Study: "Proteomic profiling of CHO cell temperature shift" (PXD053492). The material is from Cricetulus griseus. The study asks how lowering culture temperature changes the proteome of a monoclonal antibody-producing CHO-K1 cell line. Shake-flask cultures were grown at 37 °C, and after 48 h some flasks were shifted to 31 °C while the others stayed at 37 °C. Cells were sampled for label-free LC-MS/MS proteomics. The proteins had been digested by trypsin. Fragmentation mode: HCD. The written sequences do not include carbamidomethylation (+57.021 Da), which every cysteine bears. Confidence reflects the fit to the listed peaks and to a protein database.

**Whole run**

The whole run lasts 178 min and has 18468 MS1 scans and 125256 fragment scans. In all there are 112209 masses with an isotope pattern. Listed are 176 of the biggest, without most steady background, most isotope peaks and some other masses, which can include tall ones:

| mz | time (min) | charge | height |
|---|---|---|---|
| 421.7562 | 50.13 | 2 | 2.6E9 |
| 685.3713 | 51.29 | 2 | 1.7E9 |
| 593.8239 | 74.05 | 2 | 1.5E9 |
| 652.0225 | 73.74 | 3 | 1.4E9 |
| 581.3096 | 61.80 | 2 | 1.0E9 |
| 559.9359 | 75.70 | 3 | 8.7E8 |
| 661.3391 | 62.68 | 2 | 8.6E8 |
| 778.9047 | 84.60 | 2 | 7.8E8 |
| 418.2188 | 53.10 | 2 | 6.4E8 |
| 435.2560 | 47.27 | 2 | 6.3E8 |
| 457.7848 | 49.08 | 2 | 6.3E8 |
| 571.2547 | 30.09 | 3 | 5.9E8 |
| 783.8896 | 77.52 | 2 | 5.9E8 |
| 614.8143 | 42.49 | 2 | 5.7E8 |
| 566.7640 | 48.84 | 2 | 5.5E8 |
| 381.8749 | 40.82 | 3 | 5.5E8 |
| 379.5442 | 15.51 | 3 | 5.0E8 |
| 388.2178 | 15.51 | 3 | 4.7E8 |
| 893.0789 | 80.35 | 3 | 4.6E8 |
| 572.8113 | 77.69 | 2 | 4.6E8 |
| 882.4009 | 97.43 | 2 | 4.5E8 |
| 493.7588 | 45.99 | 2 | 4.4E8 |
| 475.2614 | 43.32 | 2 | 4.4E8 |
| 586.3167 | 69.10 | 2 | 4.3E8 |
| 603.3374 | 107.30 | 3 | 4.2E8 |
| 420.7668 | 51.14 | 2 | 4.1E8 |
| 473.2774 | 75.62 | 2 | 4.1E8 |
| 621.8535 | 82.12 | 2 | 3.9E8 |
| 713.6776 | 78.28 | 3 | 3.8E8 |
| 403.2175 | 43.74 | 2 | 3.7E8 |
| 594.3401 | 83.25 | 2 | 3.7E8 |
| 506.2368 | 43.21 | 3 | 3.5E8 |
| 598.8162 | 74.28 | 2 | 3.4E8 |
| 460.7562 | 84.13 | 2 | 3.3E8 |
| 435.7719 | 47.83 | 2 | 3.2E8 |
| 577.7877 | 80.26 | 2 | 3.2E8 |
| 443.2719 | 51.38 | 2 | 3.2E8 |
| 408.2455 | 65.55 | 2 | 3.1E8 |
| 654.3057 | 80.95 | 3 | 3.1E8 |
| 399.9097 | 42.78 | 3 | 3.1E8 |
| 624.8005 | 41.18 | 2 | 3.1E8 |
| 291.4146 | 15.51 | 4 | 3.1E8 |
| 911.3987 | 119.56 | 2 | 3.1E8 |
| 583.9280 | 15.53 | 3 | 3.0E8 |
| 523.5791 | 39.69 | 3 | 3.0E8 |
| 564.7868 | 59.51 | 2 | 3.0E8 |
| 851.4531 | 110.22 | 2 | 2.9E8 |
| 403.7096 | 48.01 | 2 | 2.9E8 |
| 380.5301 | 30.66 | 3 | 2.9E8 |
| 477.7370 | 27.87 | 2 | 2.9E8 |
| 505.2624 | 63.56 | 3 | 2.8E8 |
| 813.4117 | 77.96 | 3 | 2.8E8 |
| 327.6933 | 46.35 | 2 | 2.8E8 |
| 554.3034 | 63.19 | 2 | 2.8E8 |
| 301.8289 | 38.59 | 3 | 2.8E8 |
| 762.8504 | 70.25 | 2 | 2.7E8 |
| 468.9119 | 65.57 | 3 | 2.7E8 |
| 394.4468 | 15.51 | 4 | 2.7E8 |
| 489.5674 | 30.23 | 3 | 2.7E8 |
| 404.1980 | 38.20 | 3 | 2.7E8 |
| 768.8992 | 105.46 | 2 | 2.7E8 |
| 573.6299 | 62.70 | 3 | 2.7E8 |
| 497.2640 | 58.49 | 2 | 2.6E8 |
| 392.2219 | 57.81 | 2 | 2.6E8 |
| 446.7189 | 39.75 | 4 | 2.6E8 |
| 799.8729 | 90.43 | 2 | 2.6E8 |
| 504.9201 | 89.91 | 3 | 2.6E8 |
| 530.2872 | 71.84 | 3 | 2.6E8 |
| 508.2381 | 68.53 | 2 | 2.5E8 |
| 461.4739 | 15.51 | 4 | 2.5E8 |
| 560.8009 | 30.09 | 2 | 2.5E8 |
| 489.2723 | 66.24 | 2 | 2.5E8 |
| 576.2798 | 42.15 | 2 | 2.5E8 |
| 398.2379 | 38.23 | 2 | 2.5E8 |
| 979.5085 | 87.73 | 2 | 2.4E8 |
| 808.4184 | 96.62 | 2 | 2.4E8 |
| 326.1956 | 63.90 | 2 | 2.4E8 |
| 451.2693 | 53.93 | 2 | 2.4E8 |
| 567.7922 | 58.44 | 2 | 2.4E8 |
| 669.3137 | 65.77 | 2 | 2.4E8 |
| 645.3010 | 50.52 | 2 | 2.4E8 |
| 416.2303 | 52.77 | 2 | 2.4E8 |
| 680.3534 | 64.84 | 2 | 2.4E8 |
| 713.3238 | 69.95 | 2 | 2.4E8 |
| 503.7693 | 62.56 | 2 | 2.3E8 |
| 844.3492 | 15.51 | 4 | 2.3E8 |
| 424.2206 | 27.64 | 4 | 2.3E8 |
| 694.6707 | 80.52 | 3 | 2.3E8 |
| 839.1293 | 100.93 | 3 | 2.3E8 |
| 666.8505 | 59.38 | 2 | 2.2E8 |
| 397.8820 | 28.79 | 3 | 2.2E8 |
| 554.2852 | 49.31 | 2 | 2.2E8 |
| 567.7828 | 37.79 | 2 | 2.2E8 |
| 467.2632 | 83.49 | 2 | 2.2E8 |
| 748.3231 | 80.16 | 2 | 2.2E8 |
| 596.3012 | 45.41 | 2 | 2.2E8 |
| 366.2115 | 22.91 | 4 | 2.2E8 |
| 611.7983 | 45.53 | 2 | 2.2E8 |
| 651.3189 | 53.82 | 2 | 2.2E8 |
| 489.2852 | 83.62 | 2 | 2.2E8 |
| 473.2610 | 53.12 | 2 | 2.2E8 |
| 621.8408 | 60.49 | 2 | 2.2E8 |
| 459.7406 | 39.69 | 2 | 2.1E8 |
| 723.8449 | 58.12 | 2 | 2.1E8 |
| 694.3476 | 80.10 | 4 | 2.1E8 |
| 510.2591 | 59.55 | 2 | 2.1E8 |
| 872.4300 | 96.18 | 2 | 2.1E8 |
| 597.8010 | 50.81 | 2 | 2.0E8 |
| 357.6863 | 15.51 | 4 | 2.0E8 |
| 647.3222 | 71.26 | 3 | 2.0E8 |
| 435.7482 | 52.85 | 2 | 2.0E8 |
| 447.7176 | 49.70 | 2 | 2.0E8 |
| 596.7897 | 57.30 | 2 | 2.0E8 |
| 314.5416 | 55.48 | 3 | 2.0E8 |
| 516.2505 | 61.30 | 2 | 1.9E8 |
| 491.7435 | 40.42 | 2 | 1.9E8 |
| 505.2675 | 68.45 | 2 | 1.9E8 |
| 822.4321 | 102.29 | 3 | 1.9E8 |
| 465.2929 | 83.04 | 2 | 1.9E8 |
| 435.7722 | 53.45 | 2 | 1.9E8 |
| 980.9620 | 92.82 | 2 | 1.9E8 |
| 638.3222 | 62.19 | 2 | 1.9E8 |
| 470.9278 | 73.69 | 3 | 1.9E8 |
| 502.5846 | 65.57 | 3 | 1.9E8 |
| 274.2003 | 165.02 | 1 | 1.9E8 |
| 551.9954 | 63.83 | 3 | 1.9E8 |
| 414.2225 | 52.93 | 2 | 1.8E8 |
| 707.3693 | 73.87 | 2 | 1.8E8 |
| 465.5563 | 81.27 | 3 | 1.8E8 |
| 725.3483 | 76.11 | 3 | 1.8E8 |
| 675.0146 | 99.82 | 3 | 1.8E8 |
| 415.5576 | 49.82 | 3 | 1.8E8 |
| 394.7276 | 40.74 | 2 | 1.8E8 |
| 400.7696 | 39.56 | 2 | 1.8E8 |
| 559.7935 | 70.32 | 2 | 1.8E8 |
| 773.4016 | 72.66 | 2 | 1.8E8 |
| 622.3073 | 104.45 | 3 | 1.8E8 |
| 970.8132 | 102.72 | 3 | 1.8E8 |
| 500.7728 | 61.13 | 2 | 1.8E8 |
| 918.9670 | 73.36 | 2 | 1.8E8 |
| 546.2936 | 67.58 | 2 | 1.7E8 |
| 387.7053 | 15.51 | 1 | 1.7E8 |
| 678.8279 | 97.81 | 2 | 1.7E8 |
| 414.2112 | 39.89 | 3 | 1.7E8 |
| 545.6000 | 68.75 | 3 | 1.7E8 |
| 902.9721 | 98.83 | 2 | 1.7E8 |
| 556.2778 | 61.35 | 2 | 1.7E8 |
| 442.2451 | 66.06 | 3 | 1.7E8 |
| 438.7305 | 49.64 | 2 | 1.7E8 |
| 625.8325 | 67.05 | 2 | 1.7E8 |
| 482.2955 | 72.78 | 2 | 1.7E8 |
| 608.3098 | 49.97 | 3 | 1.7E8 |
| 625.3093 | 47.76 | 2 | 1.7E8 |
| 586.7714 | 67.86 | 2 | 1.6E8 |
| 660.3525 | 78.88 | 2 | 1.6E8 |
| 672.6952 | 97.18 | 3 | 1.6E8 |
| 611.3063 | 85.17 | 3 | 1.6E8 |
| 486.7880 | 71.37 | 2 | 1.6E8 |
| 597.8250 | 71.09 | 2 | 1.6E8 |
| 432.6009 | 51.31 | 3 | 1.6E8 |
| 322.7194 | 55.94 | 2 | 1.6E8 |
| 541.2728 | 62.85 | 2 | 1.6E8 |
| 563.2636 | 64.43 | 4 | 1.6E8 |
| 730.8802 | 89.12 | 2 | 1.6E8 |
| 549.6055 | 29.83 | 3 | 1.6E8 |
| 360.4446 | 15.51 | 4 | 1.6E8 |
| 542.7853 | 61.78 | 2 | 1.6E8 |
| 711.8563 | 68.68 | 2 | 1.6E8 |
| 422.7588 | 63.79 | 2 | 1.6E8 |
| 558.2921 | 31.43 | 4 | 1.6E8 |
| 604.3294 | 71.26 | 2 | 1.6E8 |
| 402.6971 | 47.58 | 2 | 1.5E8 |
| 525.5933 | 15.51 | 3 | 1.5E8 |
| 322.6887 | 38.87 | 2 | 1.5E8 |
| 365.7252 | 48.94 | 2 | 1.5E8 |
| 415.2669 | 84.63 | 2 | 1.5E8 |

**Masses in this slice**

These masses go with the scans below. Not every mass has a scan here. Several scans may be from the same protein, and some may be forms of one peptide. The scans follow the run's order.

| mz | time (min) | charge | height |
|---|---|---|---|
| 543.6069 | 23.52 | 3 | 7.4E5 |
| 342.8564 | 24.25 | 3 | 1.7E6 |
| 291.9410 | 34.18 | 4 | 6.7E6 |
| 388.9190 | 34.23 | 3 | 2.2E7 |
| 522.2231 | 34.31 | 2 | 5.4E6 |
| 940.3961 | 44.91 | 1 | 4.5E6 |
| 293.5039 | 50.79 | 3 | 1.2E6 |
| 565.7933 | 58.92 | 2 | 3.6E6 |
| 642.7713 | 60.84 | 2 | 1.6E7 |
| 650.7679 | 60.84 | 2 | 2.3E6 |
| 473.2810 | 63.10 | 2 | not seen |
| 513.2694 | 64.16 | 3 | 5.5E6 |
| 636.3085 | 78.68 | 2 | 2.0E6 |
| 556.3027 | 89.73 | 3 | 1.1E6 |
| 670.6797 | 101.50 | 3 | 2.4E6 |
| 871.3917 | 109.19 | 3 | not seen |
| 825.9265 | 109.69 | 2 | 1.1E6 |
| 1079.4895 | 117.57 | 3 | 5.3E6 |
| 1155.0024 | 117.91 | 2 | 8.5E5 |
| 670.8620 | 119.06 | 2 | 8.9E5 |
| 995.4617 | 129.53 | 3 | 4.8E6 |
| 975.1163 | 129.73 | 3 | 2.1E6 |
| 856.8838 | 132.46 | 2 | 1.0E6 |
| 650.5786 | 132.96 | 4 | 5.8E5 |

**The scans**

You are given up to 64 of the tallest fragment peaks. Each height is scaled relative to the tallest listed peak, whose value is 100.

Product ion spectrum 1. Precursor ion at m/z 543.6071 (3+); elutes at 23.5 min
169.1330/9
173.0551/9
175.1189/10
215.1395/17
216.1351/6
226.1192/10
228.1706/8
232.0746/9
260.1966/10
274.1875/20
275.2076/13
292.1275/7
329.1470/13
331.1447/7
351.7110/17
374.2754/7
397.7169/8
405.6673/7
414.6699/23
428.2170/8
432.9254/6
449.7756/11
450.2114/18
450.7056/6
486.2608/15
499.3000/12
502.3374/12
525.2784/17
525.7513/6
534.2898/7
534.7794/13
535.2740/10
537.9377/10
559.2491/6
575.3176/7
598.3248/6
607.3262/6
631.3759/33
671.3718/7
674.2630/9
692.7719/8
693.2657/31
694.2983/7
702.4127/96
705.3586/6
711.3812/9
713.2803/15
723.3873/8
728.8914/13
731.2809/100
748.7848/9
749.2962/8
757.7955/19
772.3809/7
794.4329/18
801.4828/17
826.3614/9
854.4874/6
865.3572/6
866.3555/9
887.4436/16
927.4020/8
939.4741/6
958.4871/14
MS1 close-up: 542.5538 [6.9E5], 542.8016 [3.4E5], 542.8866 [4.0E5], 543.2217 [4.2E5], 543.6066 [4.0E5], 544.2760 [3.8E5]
What each peak is:
275.21	y2
374.28	y3
502.34	y4
631.38	y5
702.41	y6
351.71	y6(2+)
801.48	y7
449.78	y8(2+)
607.33	y11(2+)
671.37	y12(2+)
728.89	y13(2+)
486.26	y13(3+)
173.06	b2
674.26	b6
731.28	b7
414.67	b8(2+)
927.40	b9
534.29	y10-NH3(2+)
598.32	y11-H2O(2+)
713.28	b7-H2O
405.67	b8-H2O(2+)
537.94	precursor-NH3(3+)
228.17	internal-VK
329.15	internal-AEQ
428.22	internal-VAEQ
Candidate: GDDKEEGPVAEQVKK (prob. 99%)
From: Ataxin 2-like (A0A8C2MF05)

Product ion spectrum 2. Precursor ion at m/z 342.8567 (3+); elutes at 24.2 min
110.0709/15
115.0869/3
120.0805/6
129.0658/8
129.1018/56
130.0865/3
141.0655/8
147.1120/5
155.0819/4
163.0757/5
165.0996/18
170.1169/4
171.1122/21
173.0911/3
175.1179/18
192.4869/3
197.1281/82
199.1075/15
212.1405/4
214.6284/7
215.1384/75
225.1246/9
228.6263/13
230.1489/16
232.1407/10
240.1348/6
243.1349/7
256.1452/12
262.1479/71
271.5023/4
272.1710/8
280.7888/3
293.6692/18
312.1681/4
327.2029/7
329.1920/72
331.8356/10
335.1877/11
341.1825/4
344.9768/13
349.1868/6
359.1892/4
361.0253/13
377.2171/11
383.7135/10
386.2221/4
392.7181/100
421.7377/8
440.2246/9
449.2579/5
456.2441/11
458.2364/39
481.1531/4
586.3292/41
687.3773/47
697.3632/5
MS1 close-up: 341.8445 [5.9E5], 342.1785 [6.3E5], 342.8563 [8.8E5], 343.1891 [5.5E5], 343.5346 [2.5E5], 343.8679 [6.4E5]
What each peak is:
175.12	y1
232.14	y2
329.19	y3
165.10	y3(2+)
458.24	y4
586.33	y5
293.67	y5(2+)
687.38	y6
392.72	y7(2+)
262.15	y7(3+)
449.26	y8(2+)
243.13	b2
312.17	y3-NH3
440.22	y4-H2O
335.19	y6-H2O(2+)
383.71	y7-H2O(2+)
225.12	b2-H2O
341.18	b6-NH3(2+)
215.14	a2
155.08	internal-PG
171.11	internal-PT-CO
199.11	internal-PT
212.14	internal-TK-H2O
230.15	internal-TK
327.20	internal-PTK
359.19	internal-TKE
456.24	internal-PTKE
Candidate: ELPTKEPGR (prob. 99%)
From: Ataxin 2-like (A0A8C2MF05)

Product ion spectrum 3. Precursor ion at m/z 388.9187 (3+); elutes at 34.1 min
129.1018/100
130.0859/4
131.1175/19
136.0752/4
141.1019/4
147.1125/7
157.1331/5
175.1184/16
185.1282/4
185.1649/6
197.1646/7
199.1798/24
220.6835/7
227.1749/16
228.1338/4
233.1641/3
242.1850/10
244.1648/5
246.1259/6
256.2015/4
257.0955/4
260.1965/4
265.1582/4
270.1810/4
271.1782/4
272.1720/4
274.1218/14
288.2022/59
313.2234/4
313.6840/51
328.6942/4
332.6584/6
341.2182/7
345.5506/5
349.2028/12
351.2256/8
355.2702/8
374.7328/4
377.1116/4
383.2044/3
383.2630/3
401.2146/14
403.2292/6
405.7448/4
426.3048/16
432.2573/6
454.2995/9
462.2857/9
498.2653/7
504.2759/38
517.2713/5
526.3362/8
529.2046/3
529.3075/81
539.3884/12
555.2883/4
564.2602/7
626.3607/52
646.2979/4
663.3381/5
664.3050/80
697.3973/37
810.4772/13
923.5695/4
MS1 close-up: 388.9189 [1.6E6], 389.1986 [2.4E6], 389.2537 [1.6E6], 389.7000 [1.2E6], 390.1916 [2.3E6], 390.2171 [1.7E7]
What each peak is:
147.11	y1
432.26	y3
529.31	y4
265.16	y4(2+)
626.36	y5
313.68	y5(2+)
697.40	y6
349.20	y6(2+)
810.48	y7
405.74	y7(2+)
923.57	y8
462.29	y8(2+)
526.34	y9(2+)
351.23	y9(3+)
242.19	b2
355.27	b3
539.39	b5
129.10	y1-H2O
130.09	y1-NH3
383.20	internal-PER
426.30	internal-KIIA
Candidate: IKIIAPPERK (prob. 99%)
From: Actin, cytoplasmic 1 (ACTB, P48975)

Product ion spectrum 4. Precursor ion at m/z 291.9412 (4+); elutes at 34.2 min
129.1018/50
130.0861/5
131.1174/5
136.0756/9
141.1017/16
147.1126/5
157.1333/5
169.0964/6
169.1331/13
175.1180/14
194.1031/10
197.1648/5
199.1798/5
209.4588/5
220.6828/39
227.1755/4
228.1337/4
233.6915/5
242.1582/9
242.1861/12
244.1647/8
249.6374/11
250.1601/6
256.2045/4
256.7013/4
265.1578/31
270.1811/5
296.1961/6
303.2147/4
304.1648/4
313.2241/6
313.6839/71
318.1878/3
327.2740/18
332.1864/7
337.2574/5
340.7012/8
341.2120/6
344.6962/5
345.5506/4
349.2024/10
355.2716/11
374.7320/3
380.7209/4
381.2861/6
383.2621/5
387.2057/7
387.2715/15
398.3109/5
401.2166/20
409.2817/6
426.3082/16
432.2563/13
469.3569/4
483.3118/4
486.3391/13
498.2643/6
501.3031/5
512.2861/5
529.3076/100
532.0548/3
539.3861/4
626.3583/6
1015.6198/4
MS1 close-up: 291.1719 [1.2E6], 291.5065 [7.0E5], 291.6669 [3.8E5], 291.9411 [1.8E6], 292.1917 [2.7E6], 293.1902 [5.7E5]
The same neutral mass as scan 3, in a different charge state and at about the same time. The peaks in common include scan 3's b5, y1, y3, y4, y4(2+), y5, y5(2+) and y6(2+).
What each peak is:
147.11	y1
303.21	y2
432.26	y3
529.31	y4
265.16	y4(2+)
626.36	y5
313.68	y5(2+)
209.46	y5(3+)
349.20	y6(2+)
242.19	b2
355.27	b3
539.39	b5
129.10	y1-H2O
130.09	y1-NH3
512.29	y4-NH3
337.26	b3-H2O
169.13	b3-H2O(2+)
327.27	a3
141.10	internal-AP-CO
169.10	internal-AP
199.18	internal-II-CO
227.18	internal-II
426.31	internal-KIIA
Candidate: IKIIAPPERK (prob. 99%)
From: Actin, cytoplasmic 1 (ACTB, P48975)

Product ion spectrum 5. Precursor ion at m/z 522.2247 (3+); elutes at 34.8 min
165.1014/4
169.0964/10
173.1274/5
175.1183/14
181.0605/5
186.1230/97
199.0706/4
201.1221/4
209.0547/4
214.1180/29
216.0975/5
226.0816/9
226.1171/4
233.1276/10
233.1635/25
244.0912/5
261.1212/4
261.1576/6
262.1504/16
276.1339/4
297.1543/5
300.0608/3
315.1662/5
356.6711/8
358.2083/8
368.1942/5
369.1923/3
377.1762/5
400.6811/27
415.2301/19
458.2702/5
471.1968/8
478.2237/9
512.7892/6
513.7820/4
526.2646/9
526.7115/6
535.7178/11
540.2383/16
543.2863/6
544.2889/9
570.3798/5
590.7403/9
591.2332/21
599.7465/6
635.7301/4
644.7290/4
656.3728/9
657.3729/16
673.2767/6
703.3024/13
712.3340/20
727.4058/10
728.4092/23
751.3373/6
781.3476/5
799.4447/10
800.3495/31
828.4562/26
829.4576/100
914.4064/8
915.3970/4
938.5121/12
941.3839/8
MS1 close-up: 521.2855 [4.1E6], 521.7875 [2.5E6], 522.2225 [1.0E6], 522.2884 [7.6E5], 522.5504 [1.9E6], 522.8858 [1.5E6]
What each peak is: nothing assigned
Candidate: unknown
A peptide near this m/z would explain some peaks: NVTAIQGPGGK, charge 2, m/z 521.28; its peaks: b2 214.12, y3 261.16, b3 315.17, y4 358.21, y5 415.23, y6 543.29, y7 656.37, y8 727.41, y9 828.46

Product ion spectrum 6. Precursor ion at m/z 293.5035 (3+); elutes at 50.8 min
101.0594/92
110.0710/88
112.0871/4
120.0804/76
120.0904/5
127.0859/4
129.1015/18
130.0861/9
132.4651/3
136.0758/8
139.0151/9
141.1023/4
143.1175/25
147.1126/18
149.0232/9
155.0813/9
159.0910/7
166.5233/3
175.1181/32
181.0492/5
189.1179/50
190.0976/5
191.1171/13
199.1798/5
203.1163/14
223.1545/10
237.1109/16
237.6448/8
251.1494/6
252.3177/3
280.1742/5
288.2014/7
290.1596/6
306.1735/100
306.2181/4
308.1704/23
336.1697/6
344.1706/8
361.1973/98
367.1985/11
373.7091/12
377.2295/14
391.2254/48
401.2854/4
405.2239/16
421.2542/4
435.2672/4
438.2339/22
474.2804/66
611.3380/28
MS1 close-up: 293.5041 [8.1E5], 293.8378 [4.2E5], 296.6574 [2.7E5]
What each peak is:
175.12	y1
361.20	y2
474.28	y3
237.64	y3(2+)
611.34	y4
306.17	y4(2+)
391.23	y6(2+)
155.08	b2
405.22	b4
203.12	b4(2+)
344.17	y2-NH3
127.09	a2
377.23	a4
223.15	internal-LH-CO
251.15	internal-LH
308.17	internal-GLH
421.25	internal-GLHI
110.07	immonium H
112.09	immonium R-NH3
159.09	immonium W
Candidate: PGLHIWR (prob. 99%)
From: Macrophage-capping protein (Capg, A0A8C2LBR7)

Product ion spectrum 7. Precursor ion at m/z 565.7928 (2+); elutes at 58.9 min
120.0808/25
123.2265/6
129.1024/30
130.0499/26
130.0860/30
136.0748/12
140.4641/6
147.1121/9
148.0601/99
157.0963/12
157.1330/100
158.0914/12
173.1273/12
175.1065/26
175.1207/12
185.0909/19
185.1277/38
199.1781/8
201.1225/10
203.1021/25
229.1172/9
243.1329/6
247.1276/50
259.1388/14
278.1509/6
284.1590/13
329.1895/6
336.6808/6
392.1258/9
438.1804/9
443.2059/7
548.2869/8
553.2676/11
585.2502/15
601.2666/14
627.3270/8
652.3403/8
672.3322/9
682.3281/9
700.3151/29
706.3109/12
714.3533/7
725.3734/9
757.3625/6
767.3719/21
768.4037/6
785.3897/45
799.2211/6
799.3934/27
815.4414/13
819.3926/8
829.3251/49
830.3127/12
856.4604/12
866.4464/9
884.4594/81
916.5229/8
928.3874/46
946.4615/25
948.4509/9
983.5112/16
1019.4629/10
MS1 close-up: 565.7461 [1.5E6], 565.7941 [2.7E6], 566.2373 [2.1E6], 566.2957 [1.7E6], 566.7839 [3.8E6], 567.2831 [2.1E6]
What each peak is:
148.06	y1
247.13	y2
799.39	y8
946.46	y9
185.13	b2
627.33	b6
714.35	b7
785.39	b8
884.46	b9
130.05	y1-H2O
229.12	y2-H2O
767.37	b8-H2O
866.45	b9-H2O
157.13	a2
856.46	a9
120.08	immonium F
Candidate: AIFTGHSAVVE (prob. 99%)
From: Histone-binding protein RBBP7 isoform X2 (Rbbp7, A0A8C2LNG1)

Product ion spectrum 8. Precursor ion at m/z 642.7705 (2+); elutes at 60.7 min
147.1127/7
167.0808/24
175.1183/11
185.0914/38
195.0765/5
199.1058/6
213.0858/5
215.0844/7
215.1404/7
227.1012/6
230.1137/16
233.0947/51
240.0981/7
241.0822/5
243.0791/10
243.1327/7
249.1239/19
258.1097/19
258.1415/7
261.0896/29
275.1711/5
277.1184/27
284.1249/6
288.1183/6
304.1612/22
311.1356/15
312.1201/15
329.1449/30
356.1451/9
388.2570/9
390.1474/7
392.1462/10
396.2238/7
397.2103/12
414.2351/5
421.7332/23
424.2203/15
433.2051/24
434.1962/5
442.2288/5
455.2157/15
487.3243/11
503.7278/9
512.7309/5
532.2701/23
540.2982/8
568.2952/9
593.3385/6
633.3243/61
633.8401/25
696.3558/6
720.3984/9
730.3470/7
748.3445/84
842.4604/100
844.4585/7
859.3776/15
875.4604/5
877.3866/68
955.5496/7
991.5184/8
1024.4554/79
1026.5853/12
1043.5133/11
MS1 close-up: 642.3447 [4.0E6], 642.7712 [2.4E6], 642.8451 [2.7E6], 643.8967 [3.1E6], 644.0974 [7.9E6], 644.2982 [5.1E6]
What each peak is:
175.12	y1
304.16	y2
433.21	y3
532.27	y4
633.32	y5
748.34	y6
877.39	y7
1024.46	y8
512.73	y8(2+)
261.09	b2
859.38	y7-H2O
503.73	y8-H2O(2+)
243.08	b2-H2O
390.15	b3-H2O
233.09	a2
249.12	internal-FE-CO
277.12	internal-FE
392.15	internal-FED
Candidate: EMFEDTVEER (prob. 99%)
From: Histone-binding protein RBBP7 isoform X2 (Rbbp7, A0A8C2LNG1)
Looks chimeric with: QEAIPEEVIQK, charge 2, m/z 642.34; its peaks: y1 147.11, b2 258.11, y2 275.17, b3 329.14, y3 388.26, b4 442.23, y4 487.32, y7 842.46, y8 955.55, y9 1026.59

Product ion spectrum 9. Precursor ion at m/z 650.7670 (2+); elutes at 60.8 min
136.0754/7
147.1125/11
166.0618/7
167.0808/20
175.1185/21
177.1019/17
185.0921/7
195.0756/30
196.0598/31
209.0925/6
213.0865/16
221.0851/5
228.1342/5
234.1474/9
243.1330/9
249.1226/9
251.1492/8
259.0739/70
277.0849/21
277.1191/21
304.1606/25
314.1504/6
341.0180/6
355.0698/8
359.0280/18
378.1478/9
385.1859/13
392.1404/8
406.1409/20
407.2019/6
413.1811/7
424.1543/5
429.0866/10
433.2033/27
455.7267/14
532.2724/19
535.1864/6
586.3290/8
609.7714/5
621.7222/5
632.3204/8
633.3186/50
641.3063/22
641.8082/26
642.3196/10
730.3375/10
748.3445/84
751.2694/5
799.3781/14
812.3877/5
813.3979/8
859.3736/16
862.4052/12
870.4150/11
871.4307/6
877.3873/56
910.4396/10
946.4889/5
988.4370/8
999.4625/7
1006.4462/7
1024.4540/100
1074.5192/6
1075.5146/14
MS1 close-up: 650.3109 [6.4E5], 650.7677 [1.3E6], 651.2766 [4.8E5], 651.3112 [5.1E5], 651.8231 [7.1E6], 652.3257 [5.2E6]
Compared with scan 8, the neutral mass is about 15.99 Da heavier. The peaks in common include that scan's y1, y2, y3, y4, y5, y6, y7 and y8. Moved by the same mass: that scan's b2 to 277.08.
What each peak is:
175.12	y1
304.16	y2
433.20	y3
532.27	y4
633.32	y5
748.34	y6
877.39	y7
1024.45	y8
277.08	b2
424.15	b3
730.34	y6-H2O
859.37	y7-H2O
1006.45	y8-H2O
213.09	b2-CH4SO
259.07	b2-H2O
406.14	b3-H2O
535.19	b4-H2O
249.12	internal-FE-CO
277.12	internal-FE
Candidate: EM(+15.99)FEDTVEER (prob. 99%)
From: Histone-binding protein RBBP7 isoform X2 (Rbbp7, A0A8C2LNG1)

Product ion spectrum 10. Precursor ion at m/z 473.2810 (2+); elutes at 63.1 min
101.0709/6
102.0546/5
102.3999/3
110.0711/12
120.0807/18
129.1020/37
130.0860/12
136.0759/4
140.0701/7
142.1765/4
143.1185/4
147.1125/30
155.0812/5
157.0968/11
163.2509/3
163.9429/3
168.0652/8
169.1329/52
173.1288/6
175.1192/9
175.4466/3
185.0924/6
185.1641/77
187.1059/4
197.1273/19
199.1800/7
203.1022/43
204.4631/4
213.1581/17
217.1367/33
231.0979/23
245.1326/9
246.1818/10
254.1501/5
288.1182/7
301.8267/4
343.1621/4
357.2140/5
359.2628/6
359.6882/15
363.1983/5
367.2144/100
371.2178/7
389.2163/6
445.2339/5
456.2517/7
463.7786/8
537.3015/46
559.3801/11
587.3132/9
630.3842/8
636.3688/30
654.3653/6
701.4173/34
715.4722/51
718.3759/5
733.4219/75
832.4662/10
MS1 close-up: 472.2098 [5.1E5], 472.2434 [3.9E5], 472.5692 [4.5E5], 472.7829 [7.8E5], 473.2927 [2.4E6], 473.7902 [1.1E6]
What each peak is:
147.11	y1
246.18	y2
359.26	y3
559.38	y5
715.47	y7
231.10	b2
288.12	b3
587.31	b6
129.10	y1-H2O
130.09	y1-NH3
203.10	a2
357.21	internal-GVSL
102.05	immonium E
Candidate: TEGVSLLVK (prob. 99%)
From: Large ribosomal subunit protein uL30 (Rpl7l1, G3HR61)

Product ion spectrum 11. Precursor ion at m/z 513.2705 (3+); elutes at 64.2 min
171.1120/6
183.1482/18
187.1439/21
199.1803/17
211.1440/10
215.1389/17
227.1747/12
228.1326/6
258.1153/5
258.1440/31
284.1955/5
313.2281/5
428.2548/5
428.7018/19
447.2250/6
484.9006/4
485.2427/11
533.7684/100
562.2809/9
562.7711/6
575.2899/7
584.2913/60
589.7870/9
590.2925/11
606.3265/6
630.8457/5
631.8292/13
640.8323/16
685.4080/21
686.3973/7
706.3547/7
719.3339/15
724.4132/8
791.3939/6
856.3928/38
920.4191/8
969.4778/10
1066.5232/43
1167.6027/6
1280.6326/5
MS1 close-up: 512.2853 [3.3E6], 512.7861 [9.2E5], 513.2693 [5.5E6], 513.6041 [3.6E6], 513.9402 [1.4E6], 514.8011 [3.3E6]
What each peak is:
590.29	y4
719.33	y5
856.39	y6
428.70	y6(2+)
969.48	y7
485.24	y7(2+)
1066.52	y8
533.77	y8(2+)
584.29	y9(2+)
640.83	y10(2+)
258.14	b3
631.83	b11(2+)
575.29	y9-H2O(2+)
171.11	internal-GI
183.15	internal-PI-CO
187.14	internal-IT-CO
199.18	internal-II-CO
211.14	internal-PI
215.14	internal-IT
227.17	internal-II
284.20	internal-GII
Candidate: SGIITPIHEQWEK (prob. 99%)
From: Proteasome inhibitor PI31 subunit (Psmf1, G3H6Y0)

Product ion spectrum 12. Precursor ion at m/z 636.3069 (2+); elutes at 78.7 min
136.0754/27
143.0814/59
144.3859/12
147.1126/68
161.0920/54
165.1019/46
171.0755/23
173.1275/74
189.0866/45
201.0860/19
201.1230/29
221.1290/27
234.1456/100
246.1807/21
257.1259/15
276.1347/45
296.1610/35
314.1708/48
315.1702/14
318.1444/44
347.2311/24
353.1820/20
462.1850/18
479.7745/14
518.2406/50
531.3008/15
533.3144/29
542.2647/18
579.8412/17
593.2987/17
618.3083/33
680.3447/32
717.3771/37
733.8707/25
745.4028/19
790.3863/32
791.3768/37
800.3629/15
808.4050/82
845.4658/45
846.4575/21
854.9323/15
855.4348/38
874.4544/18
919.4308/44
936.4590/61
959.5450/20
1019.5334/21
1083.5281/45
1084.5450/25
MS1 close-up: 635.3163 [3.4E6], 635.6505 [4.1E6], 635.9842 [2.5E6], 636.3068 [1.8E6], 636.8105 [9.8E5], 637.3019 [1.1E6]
What each peak is:
147.11	y1
234.15	y2
347.23	y3
533.31	y4
680.34	y5
808.41	y6
936.46	y7
1083.53	y8
542.26	y8(2+)
189.09	b2
790.39	y6-H2O
791.38	y6-NH3
919.43	y7-NH3
1019.53	y8-CH4SO
171.08	b2-H2O
318.14	b3-H2O
161.09	a2
173.13	internal-IS-CO
201.12	internal-IS
257.13	internal-QQ
276.13	internal-FQ
Candidate: STFQQM(+15.99)WISK (prob. 98%)
From: a variant or close relative of Actin, cytoplasmic 1 (ACTB, P48975)

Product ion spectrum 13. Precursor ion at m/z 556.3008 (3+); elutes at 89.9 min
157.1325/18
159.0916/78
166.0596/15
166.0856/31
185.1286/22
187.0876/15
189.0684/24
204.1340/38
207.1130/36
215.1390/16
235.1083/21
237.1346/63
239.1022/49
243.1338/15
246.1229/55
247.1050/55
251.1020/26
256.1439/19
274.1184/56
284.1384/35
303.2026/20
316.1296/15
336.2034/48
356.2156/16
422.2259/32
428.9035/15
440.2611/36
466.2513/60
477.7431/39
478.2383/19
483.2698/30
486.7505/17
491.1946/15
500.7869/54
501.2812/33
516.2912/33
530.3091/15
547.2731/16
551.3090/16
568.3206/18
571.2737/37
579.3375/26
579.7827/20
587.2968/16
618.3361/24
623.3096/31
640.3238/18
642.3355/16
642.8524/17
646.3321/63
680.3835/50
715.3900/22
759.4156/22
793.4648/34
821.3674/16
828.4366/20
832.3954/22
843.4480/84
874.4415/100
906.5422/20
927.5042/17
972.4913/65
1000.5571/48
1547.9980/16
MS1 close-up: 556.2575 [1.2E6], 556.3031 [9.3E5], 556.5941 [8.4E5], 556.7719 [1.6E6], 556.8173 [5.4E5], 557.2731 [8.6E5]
What each peak is:
466.25	y4
579.34	y5
680.38	y6
793.46	y7
906.54	y8
189.07	b2
874.44	b9
759.42	y15-H2O(2+)
Candidate: MGVSSGLELITLPHGR (prob. 90%)
From: Breast cancer anti-estrogen resistance protein 3 homolog isoform X5 (LOC100758812, A0A9J7J6G6)

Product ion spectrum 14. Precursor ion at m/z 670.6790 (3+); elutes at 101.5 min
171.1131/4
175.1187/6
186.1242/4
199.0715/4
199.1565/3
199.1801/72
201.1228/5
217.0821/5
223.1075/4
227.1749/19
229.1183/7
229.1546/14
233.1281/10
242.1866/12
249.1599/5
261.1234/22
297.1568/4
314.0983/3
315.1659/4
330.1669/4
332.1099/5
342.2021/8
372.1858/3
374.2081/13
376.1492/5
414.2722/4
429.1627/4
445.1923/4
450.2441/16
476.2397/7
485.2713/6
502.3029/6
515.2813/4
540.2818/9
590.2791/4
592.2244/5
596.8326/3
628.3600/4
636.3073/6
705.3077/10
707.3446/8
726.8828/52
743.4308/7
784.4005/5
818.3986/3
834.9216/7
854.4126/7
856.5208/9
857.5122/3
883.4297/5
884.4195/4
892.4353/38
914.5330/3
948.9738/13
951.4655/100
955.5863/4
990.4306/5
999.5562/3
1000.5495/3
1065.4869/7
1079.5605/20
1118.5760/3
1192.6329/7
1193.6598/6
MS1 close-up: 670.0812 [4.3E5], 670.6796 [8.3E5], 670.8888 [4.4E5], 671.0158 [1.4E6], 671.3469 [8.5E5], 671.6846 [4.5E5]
What each peak is:
175.12	y1
450.24	y3
636.31	y5
707.34	y6
854.41	y7
951.47	y8
476.24	y8(2+)
1079.56	y9
540.28	y9(2+)
1192.63	y10
596.83	y10(2+)
726.88	y12(2+)
784.40	y13(2+)
834.92	y14(2+)
892.44	y15(2+)
948.97	y16(2+)
227.17	b2
342.20	b3
818.40	b7
883.43	y15-H2O(2+)
199.18	a2
199.07	internal-DT-H2O
201.12	internal-LD-CO
217.08	internal-DT
229.12	internal-LD
233.13	internal-PY-CO
242.19	internal-LK
261.12	internal-PY
314.10	internal-DTD-H2O
330.17	internal-LDT
332.11	internal-DTD
374.21	internal-PYL
376.15	internal-DPY
429.16	internal-DTDP
445.19	internal-LDTD
502.30	internal-PYLK
Candidate: LLDTDPYLKPFAADFQR (prob. 99%)
From: 1,4-alpha-glucan-branching enzyme (Gbe1, A0A8C2N4G8)

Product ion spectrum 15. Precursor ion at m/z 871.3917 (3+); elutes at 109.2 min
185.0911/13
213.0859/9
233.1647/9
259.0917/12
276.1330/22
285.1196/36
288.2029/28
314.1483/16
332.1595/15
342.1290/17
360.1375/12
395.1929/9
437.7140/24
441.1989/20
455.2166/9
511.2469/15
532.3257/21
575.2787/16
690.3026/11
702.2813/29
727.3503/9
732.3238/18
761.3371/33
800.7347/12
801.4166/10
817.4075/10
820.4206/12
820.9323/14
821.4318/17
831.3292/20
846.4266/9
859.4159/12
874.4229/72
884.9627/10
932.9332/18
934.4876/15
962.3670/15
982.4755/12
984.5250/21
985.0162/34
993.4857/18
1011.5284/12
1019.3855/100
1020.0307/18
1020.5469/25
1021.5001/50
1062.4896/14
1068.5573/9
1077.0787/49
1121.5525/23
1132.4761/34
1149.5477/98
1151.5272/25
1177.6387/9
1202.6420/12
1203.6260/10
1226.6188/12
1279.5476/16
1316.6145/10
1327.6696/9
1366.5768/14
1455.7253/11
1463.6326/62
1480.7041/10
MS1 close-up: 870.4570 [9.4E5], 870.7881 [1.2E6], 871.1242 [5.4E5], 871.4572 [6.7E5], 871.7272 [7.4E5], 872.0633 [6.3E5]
What each peak is:
285.12	y2
455.22	y4
702.28	y6
831.33	y7
962.37	y8
1019.39	y9
1132.48	y10
1279.55	y11
1366.58	y12
1463.63	y13
732.32	y13(2+)
690.30	b5
761.34	b6
874.42	b7
437.71	b7(2+)
1021.50	b8
511.25	b8(2+)
1149.55	b9
575.28	b9(2+)
1480.70	b12
1316.61	b11-NH3
817.41	b14-NH3(2+)
846.43	a7
1121.55	a9
185.09	internal-PS
276.13	internal-FQ
314.15	internal-PSF-H2O
332.16	internal-PSF
Candidate: FRCPEALFQPSFLGMESCGIHE (prob. 99%)
From: Actin, cytoplasmic 1 (ACTB, P48975)

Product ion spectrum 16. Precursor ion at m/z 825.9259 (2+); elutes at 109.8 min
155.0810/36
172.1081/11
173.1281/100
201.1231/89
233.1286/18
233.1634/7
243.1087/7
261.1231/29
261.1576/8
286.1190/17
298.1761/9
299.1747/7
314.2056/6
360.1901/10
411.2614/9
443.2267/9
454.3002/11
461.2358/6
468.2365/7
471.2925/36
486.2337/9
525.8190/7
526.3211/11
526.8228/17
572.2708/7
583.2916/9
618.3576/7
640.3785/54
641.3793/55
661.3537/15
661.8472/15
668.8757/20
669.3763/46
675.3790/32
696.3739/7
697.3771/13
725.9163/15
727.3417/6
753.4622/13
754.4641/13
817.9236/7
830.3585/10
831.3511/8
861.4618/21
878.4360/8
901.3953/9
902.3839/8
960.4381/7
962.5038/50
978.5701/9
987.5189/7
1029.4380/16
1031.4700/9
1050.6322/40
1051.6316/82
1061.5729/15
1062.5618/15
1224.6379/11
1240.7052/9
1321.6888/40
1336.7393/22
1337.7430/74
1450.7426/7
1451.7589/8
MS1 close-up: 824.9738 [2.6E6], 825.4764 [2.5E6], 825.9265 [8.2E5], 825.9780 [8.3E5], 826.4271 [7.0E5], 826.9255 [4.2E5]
What each peak is:
471.29	y4
618.36	y5
675.38	y6
861.46	y7
962.50	y8
1061.57	y9
1224.64	y10
1321.69	y11
661.35	y11(2+)
1450.74	y12
201.12	b2
572.27	b5-H2O
173.13	a2
360.19	internal-PYV
461.24	internal-PYVT
Candidate: TVEPYVTWGFPNLK (prob. 99%)
From: Large ribosomal subunit protein uL30 (Rpl7l1, G3HR61)
Looks chimeric with: TVIPGMPTVIPPGLTR, charge 2, m/z 824.97; its peaks: b3 314.21, b4 411.26, y6 640.38, b7 696.37, y7 753.46, y10 1050.63

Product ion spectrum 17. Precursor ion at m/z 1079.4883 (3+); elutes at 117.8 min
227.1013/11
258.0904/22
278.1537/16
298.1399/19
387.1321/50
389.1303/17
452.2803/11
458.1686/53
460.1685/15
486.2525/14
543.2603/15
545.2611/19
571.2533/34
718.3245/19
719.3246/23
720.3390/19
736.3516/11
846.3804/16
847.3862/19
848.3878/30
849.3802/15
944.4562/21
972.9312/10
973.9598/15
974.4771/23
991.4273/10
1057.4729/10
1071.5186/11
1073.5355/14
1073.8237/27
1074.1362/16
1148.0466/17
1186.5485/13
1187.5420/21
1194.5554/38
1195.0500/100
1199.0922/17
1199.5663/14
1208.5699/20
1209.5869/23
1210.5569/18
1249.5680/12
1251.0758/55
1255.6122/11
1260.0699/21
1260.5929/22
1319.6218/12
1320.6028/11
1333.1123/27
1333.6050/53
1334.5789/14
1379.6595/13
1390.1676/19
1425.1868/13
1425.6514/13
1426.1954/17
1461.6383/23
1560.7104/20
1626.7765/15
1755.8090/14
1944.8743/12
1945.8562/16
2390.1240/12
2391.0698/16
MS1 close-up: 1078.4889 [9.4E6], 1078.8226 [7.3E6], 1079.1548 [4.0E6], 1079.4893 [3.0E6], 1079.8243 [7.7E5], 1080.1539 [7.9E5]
What each peak is:
2391.07	y21
1260.07	y22(2+)
1333.61	y23(2+)
1390.17	y24(2+)
1425.65	y25(2+)
258.09	b2
387.13	b3
458.17	b4
571.25	b5
718.32	b6
846.38	b7
1187.54	y21-NH3(2+)
1251.08	y22-H2O(2+)
543.26	a5
1073.82	precursor-NH3(3+)
298.14	internal-PEA
Candidate: CPEAIFQPSFLGIESSGIHETTFNS(+79.97)IM(+15.99)K (prob. 25%); alternatively CPEAIFQPSFLGIES(+79.97)SGIHETTFNSIM(+15.99)K (prob. 10%); alternatively CPEAIFQPSFLGIESS(+79.97)GIHETTFNSIM(+15.99)K (prob. 5%)
The fragments leave the site open.
From: a variant or close relative of Actin, cytoplasmic 1 (ACTB, P48975), if the peptide is right

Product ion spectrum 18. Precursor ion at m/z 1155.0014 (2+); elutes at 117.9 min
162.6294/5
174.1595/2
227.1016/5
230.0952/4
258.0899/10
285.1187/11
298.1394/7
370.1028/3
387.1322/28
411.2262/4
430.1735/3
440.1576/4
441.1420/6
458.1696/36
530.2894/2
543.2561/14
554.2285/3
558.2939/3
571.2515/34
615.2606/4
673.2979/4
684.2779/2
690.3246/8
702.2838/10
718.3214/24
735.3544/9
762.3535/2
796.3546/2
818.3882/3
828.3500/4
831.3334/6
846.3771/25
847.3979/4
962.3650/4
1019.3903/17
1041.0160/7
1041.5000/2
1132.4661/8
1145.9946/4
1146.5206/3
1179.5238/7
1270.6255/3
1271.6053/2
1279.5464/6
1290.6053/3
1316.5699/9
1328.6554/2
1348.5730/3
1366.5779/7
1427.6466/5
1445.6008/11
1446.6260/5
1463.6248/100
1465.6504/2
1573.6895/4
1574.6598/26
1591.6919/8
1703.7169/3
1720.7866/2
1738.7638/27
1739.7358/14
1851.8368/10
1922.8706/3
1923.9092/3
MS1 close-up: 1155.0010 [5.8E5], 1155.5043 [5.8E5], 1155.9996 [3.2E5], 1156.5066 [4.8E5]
Relative to scan 15, this peptide measures about 303.17 Da lighter. The peaks in common include that scan's y6, y7, y8, y9, y10, y11, y12 and y13. Moved by the same mass: that scan's b5 to 387.13 (b3 here), b6 to 458.17 (b4 here), b7 to 571.25 (b5 here), b8 to 718.32 (b6 here), b9 to 846.38 (b7 here).
What each peak is:
285.12	y2
615.26	y5
702.28	y6
831.33	y7
962.37	y8
1019.39	y9
1132.47	y10
1279.55	y11
1366.58	y12
1463.62	y13
1591.69	y14
796.35	y14(2+)
1738.76	y15
1851.84	y16
1922.87	y17
258.09	b2
387.13	b3
458.17	b4
571.25	b5
718.32	b6
846.38	b7
1290.61	b11
684.28	y6-H2O
1348.57	y12-H2O
1445.60	y13-H2O
1573.69	y14-H2O
1574.66	y14-NH3
440.16	b4-H2O
230.10	a2
430.17	a4
543.26	a5
690.32	a6
818.39	a7
1145.99	precursor-H2O(2+)
227.10	internal-PE
298.14	internal-PEA
411.23	internal-PEAL
558.29	internal-PEALF
Candidate: CPEALFQPSFLGMESCGIHE (prob. 99%)
From: Actin, cytoplasmic 1 (ACTB, P48975)

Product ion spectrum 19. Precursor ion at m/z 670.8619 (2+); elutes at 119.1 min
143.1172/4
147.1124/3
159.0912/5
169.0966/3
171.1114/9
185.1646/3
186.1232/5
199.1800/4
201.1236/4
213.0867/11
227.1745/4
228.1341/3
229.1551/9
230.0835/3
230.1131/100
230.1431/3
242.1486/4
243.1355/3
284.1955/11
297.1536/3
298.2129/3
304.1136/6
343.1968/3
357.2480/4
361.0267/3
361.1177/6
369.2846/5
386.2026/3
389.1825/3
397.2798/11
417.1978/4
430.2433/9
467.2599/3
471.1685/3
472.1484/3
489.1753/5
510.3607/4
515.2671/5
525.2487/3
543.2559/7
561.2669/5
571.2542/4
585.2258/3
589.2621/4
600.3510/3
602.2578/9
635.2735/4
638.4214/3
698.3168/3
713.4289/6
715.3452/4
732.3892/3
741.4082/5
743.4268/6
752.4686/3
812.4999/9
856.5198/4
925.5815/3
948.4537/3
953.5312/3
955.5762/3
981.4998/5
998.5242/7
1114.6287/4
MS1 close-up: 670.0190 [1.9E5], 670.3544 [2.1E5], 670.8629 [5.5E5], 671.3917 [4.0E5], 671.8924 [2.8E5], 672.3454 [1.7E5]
What each peak is:
230.11	y2
343.20	y3
589.26	y5
171.11	b2
284.20	b3
397.28	b4
510.36	b5
638.42	b6
752.47	b7
998.52	b9
213.09	y2-NH3
571.25	y5-H2O
981.50	b9-NH3
143.12	a2
369.28	a4
199.18	internal-LI-CO
227.17	internal-LI
242.15	internal-LQ
298.21	internal-ALI
361.12	internal-NMD
489.18	internal-QNMD
Candidate: VALILQNMDLPN (prob. 99%)
From: 1,4-alpha-glucan-branching enzyme (Gbe1, A0A8C2N4G8)

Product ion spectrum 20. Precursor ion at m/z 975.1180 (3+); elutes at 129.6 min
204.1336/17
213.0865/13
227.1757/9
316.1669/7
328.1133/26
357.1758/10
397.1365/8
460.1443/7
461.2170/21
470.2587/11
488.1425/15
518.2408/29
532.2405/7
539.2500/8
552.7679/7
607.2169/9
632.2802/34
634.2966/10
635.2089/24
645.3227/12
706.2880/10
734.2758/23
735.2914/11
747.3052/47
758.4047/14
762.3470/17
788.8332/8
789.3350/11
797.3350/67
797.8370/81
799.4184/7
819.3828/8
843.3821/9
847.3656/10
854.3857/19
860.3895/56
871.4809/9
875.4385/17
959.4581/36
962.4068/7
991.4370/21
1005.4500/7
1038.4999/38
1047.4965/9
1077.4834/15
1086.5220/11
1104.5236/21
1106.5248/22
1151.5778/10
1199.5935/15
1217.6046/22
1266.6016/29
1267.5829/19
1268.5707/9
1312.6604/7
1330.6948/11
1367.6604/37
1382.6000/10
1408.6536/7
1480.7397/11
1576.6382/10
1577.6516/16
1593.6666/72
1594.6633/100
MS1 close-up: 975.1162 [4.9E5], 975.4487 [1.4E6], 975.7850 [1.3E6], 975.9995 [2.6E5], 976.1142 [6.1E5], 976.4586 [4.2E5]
What each peak is:
204.13	y2
461.22	y4
518.24	y5
632.28	y6
747.31	y7
860.39	y8
959.46	y9
1106.52	y10
1593.67	y14
797.34	y14(2+)
991.44	b10
1104.52	b11
1217.60	b12
1330.69	b13
1576.64	y14-NH3
1267.58	y23-NH3(2+)
539.25	b6-H2O
1086.52	b11-H2O
1199.59	b12-H2O
1312.66	b13-H2O
213.09	internal-PD
316.17	internal-PFA
328.11	internal-PDD
488.14	internal-PDDC
532.24	internal-PFASE
635.21	internal-PDDCF
645.32	internal-PFASEL
734.28	internal-PDDCFV
797.84	y14(2+) M+1
1577.65	y14-NH3 M+1
1594.66	y14 M+1
Candidate: VADSSPFASELLIPDDCFVLDNGPCGK (prob. 90%)
From: Macrophage-capping protein (Capg, A0A8C2LBR7)
Looks chimeric with: LLDQLTDIYLQLDCAR, charge 2, m/z 975.50; its peaks: b2 227.18, b4 470.26, y5 634.30, b7 799.42, y7 875.44, y8 1038.50, y9 1151.58, y11 1367.66, y12 1480.74

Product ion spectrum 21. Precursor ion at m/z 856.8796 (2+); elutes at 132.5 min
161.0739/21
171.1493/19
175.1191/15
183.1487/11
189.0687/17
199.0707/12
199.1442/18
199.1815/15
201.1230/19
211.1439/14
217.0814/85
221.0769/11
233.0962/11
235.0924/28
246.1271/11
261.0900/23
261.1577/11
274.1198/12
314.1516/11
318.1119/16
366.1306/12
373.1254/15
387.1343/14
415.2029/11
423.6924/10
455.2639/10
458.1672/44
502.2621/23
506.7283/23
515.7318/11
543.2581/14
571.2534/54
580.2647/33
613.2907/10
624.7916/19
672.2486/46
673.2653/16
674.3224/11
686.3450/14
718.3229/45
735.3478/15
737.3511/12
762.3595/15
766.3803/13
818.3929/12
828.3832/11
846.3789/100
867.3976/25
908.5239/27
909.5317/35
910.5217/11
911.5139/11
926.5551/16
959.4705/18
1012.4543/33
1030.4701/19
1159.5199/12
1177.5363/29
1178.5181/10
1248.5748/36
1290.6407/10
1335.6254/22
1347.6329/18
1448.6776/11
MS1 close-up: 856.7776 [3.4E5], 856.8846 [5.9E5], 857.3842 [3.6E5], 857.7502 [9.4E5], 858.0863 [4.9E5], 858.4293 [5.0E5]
Compared with scan 18, the neutral mass is about 596.24 Da lighter. The peaks in common include scan 18's b3, b4, b5, b6 and b7. Shifted by that mass: that scan's y7 to 235.09 (y2 here), y8 to 366.13 (y3 here), y13 to 867.40 (y8 here).
What each peak is:
235.09	y2
366.13	y3
867.40	y8
387.13	b3
458.17	b4
571.25	b5
718.32	b6
846.38	b7
1030.47	b9
1177.54	b10
1290.64	b11
1347.63	b12
217.08	y2-H2O
828.38	b7-H2O
1012.45	b9-H2O
1159.52	b10-H2O
543.26	a5
161.07	internal-GM-CO
189.07	internal-GM
233.10	internal-ME-CO
261.09	internal-ME
261.16	internal-LF
318.11	internal-GME
502.26	internal-PSFLG
Candidate: CPEALFQPSFLGMES (prob. 99%)
From: Actin, cytoplasmic 1 (ACTB, P48975)

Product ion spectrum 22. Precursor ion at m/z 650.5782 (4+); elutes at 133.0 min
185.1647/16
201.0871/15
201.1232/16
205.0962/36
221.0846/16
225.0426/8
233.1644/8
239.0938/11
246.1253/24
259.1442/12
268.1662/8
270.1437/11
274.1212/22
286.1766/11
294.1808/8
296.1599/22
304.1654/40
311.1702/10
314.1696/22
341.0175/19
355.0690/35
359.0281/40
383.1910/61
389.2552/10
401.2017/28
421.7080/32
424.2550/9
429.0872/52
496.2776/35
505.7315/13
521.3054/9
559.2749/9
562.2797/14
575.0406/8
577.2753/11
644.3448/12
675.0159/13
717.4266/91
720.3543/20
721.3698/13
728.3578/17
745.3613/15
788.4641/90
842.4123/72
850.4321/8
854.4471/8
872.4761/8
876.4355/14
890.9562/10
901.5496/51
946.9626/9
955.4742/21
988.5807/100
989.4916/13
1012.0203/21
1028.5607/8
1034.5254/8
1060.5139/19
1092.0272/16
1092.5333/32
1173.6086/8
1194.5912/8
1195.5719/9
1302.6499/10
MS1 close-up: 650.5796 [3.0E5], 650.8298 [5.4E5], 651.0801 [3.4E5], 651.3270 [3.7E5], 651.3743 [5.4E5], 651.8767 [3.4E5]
What each peak is:
745.36	y6
842.41	y7
421.71	y7(2+)
989.49	y8
1060.51	y9
1173.61	y10
1302.65	y11
720.35	y12(2+)
890.96	y15(2+)
955.47	y16(2+)
1012.02	y17(2+)
675.02	y17(3+)
1092.03	y18(2+)
728.36	y18(3+)
205.10	b2
304.17	b3
577.28	b5
946.96	y16-NH3(2+)
559.27	b5-H2O
296.16	internal-EIA-H2O
314.17	internal-EIA
1092.53	y18(2+) M+1
Candidate: FGVICLEDLIHEIAFPGEHFQK (prob. 99%)
From: Large ribosomal subunit protein uL30 (Rpl7l1, G3HR61)

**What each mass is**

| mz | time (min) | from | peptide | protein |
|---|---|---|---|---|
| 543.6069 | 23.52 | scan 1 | GDDKEEGPVAEQVKK | Ataxin 2-like (A0A8C2MF05) |
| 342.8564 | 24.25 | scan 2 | ELPTKEPGR | Ataxin 2-like (A0A8C2MF05) |
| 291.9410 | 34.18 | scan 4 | IKIIAPPERK | ACTB |
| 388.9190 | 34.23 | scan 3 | IKIIAPPERK | ACTB |
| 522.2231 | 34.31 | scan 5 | unlabelled | - |
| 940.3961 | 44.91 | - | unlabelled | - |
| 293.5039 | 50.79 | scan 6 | PGLHIWR | Capg |
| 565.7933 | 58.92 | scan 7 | AIFTGHSAVVE | Rbbp7 |
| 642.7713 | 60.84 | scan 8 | EMFEDTVEER | Rbbp7 |
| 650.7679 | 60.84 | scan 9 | EM(+15.99)FEDTVEER | Rbbp7 |
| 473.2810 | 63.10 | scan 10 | TEGVSLLVK | Rpl7l1 |
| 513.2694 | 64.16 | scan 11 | SGIITPIHEQWEK | Psmf1 |
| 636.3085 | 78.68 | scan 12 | STFQQM(+15.99)WISK | a variant or close relative of ACTB |
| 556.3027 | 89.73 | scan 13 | MGVSSGLELITLPHGR | Breast cancer anti-estrogen resistance protein 3 homolog isoform X5 (A0A9J7J6G6) |
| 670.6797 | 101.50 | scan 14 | LLDTDPYLKPFAADFQR | Gbe1 |
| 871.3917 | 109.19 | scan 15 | FRCPEALFQPSFLGMESCGIHE | ACTB |
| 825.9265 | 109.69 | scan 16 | TVEPYVTWGFPNLK | Rpl7l1 |
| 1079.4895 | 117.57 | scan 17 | CPEAIFQPSFLGIESSGIHETTFNS(+79.97)IM(+15.99)K (only a guess) | a variant or close relative of ACTB, if the peptide is right |
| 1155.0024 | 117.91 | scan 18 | CPEALFQPSFLGMESCGIHE | ACTB |
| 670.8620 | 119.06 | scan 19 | VALILQNMDLPN | Gbe1 |
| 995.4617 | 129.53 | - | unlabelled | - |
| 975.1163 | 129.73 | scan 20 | VADSSPFASELLIPDDCFVLDNGPCGK | Capg |
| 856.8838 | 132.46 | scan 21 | CPEALFQPSFLGMES | ACTB |
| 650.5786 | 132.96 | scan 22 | FGVICLEDLIHEIAFPGEHFQK | Rpl7l1 |

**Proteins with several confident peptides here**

- Scans 1 and 2: 2 peptides of Ataxin 2-like (A0A8C2MF05). These scans cover residues 505-513 and 639-653 of its 1078 residues.
- Scans 3, 4, 12, 15, 18 and 21: 5 peptides of Actin, cytoplasmic 1 (ACTB, P48975) or of its close relatives. Scan 17 may belong here too.
- Scans 6 and 20: 2 peptides of Macrophage-capping protein (Capg, A0A8C2LBR7). These scans cover residues 19-25 and 267-293 of its 349 residues.
- Scans 7, 8 and 9: 2 peptides of Histone-binding protein RBBP7 isoform X2 (Rbbp7, A0A8C2LNG1). These scans cover residues 5-14 and 220-230 of its 425 residues.
- Scans 10, 16 and 22: 3 peptides of Large ribosomal subunit protein uL30 (Rpl7l1, G3HR61). These scans cover residues 96-104, 133-146 and 180-201 of its 246 residues.
- Scans 14 and 19: 2 peptides of 1,4-alpha-glucan-branching enzyme (Gbe1, A0A8C2N4G8). These scans cover residues 28-44 and 687-698 of its 698 residues.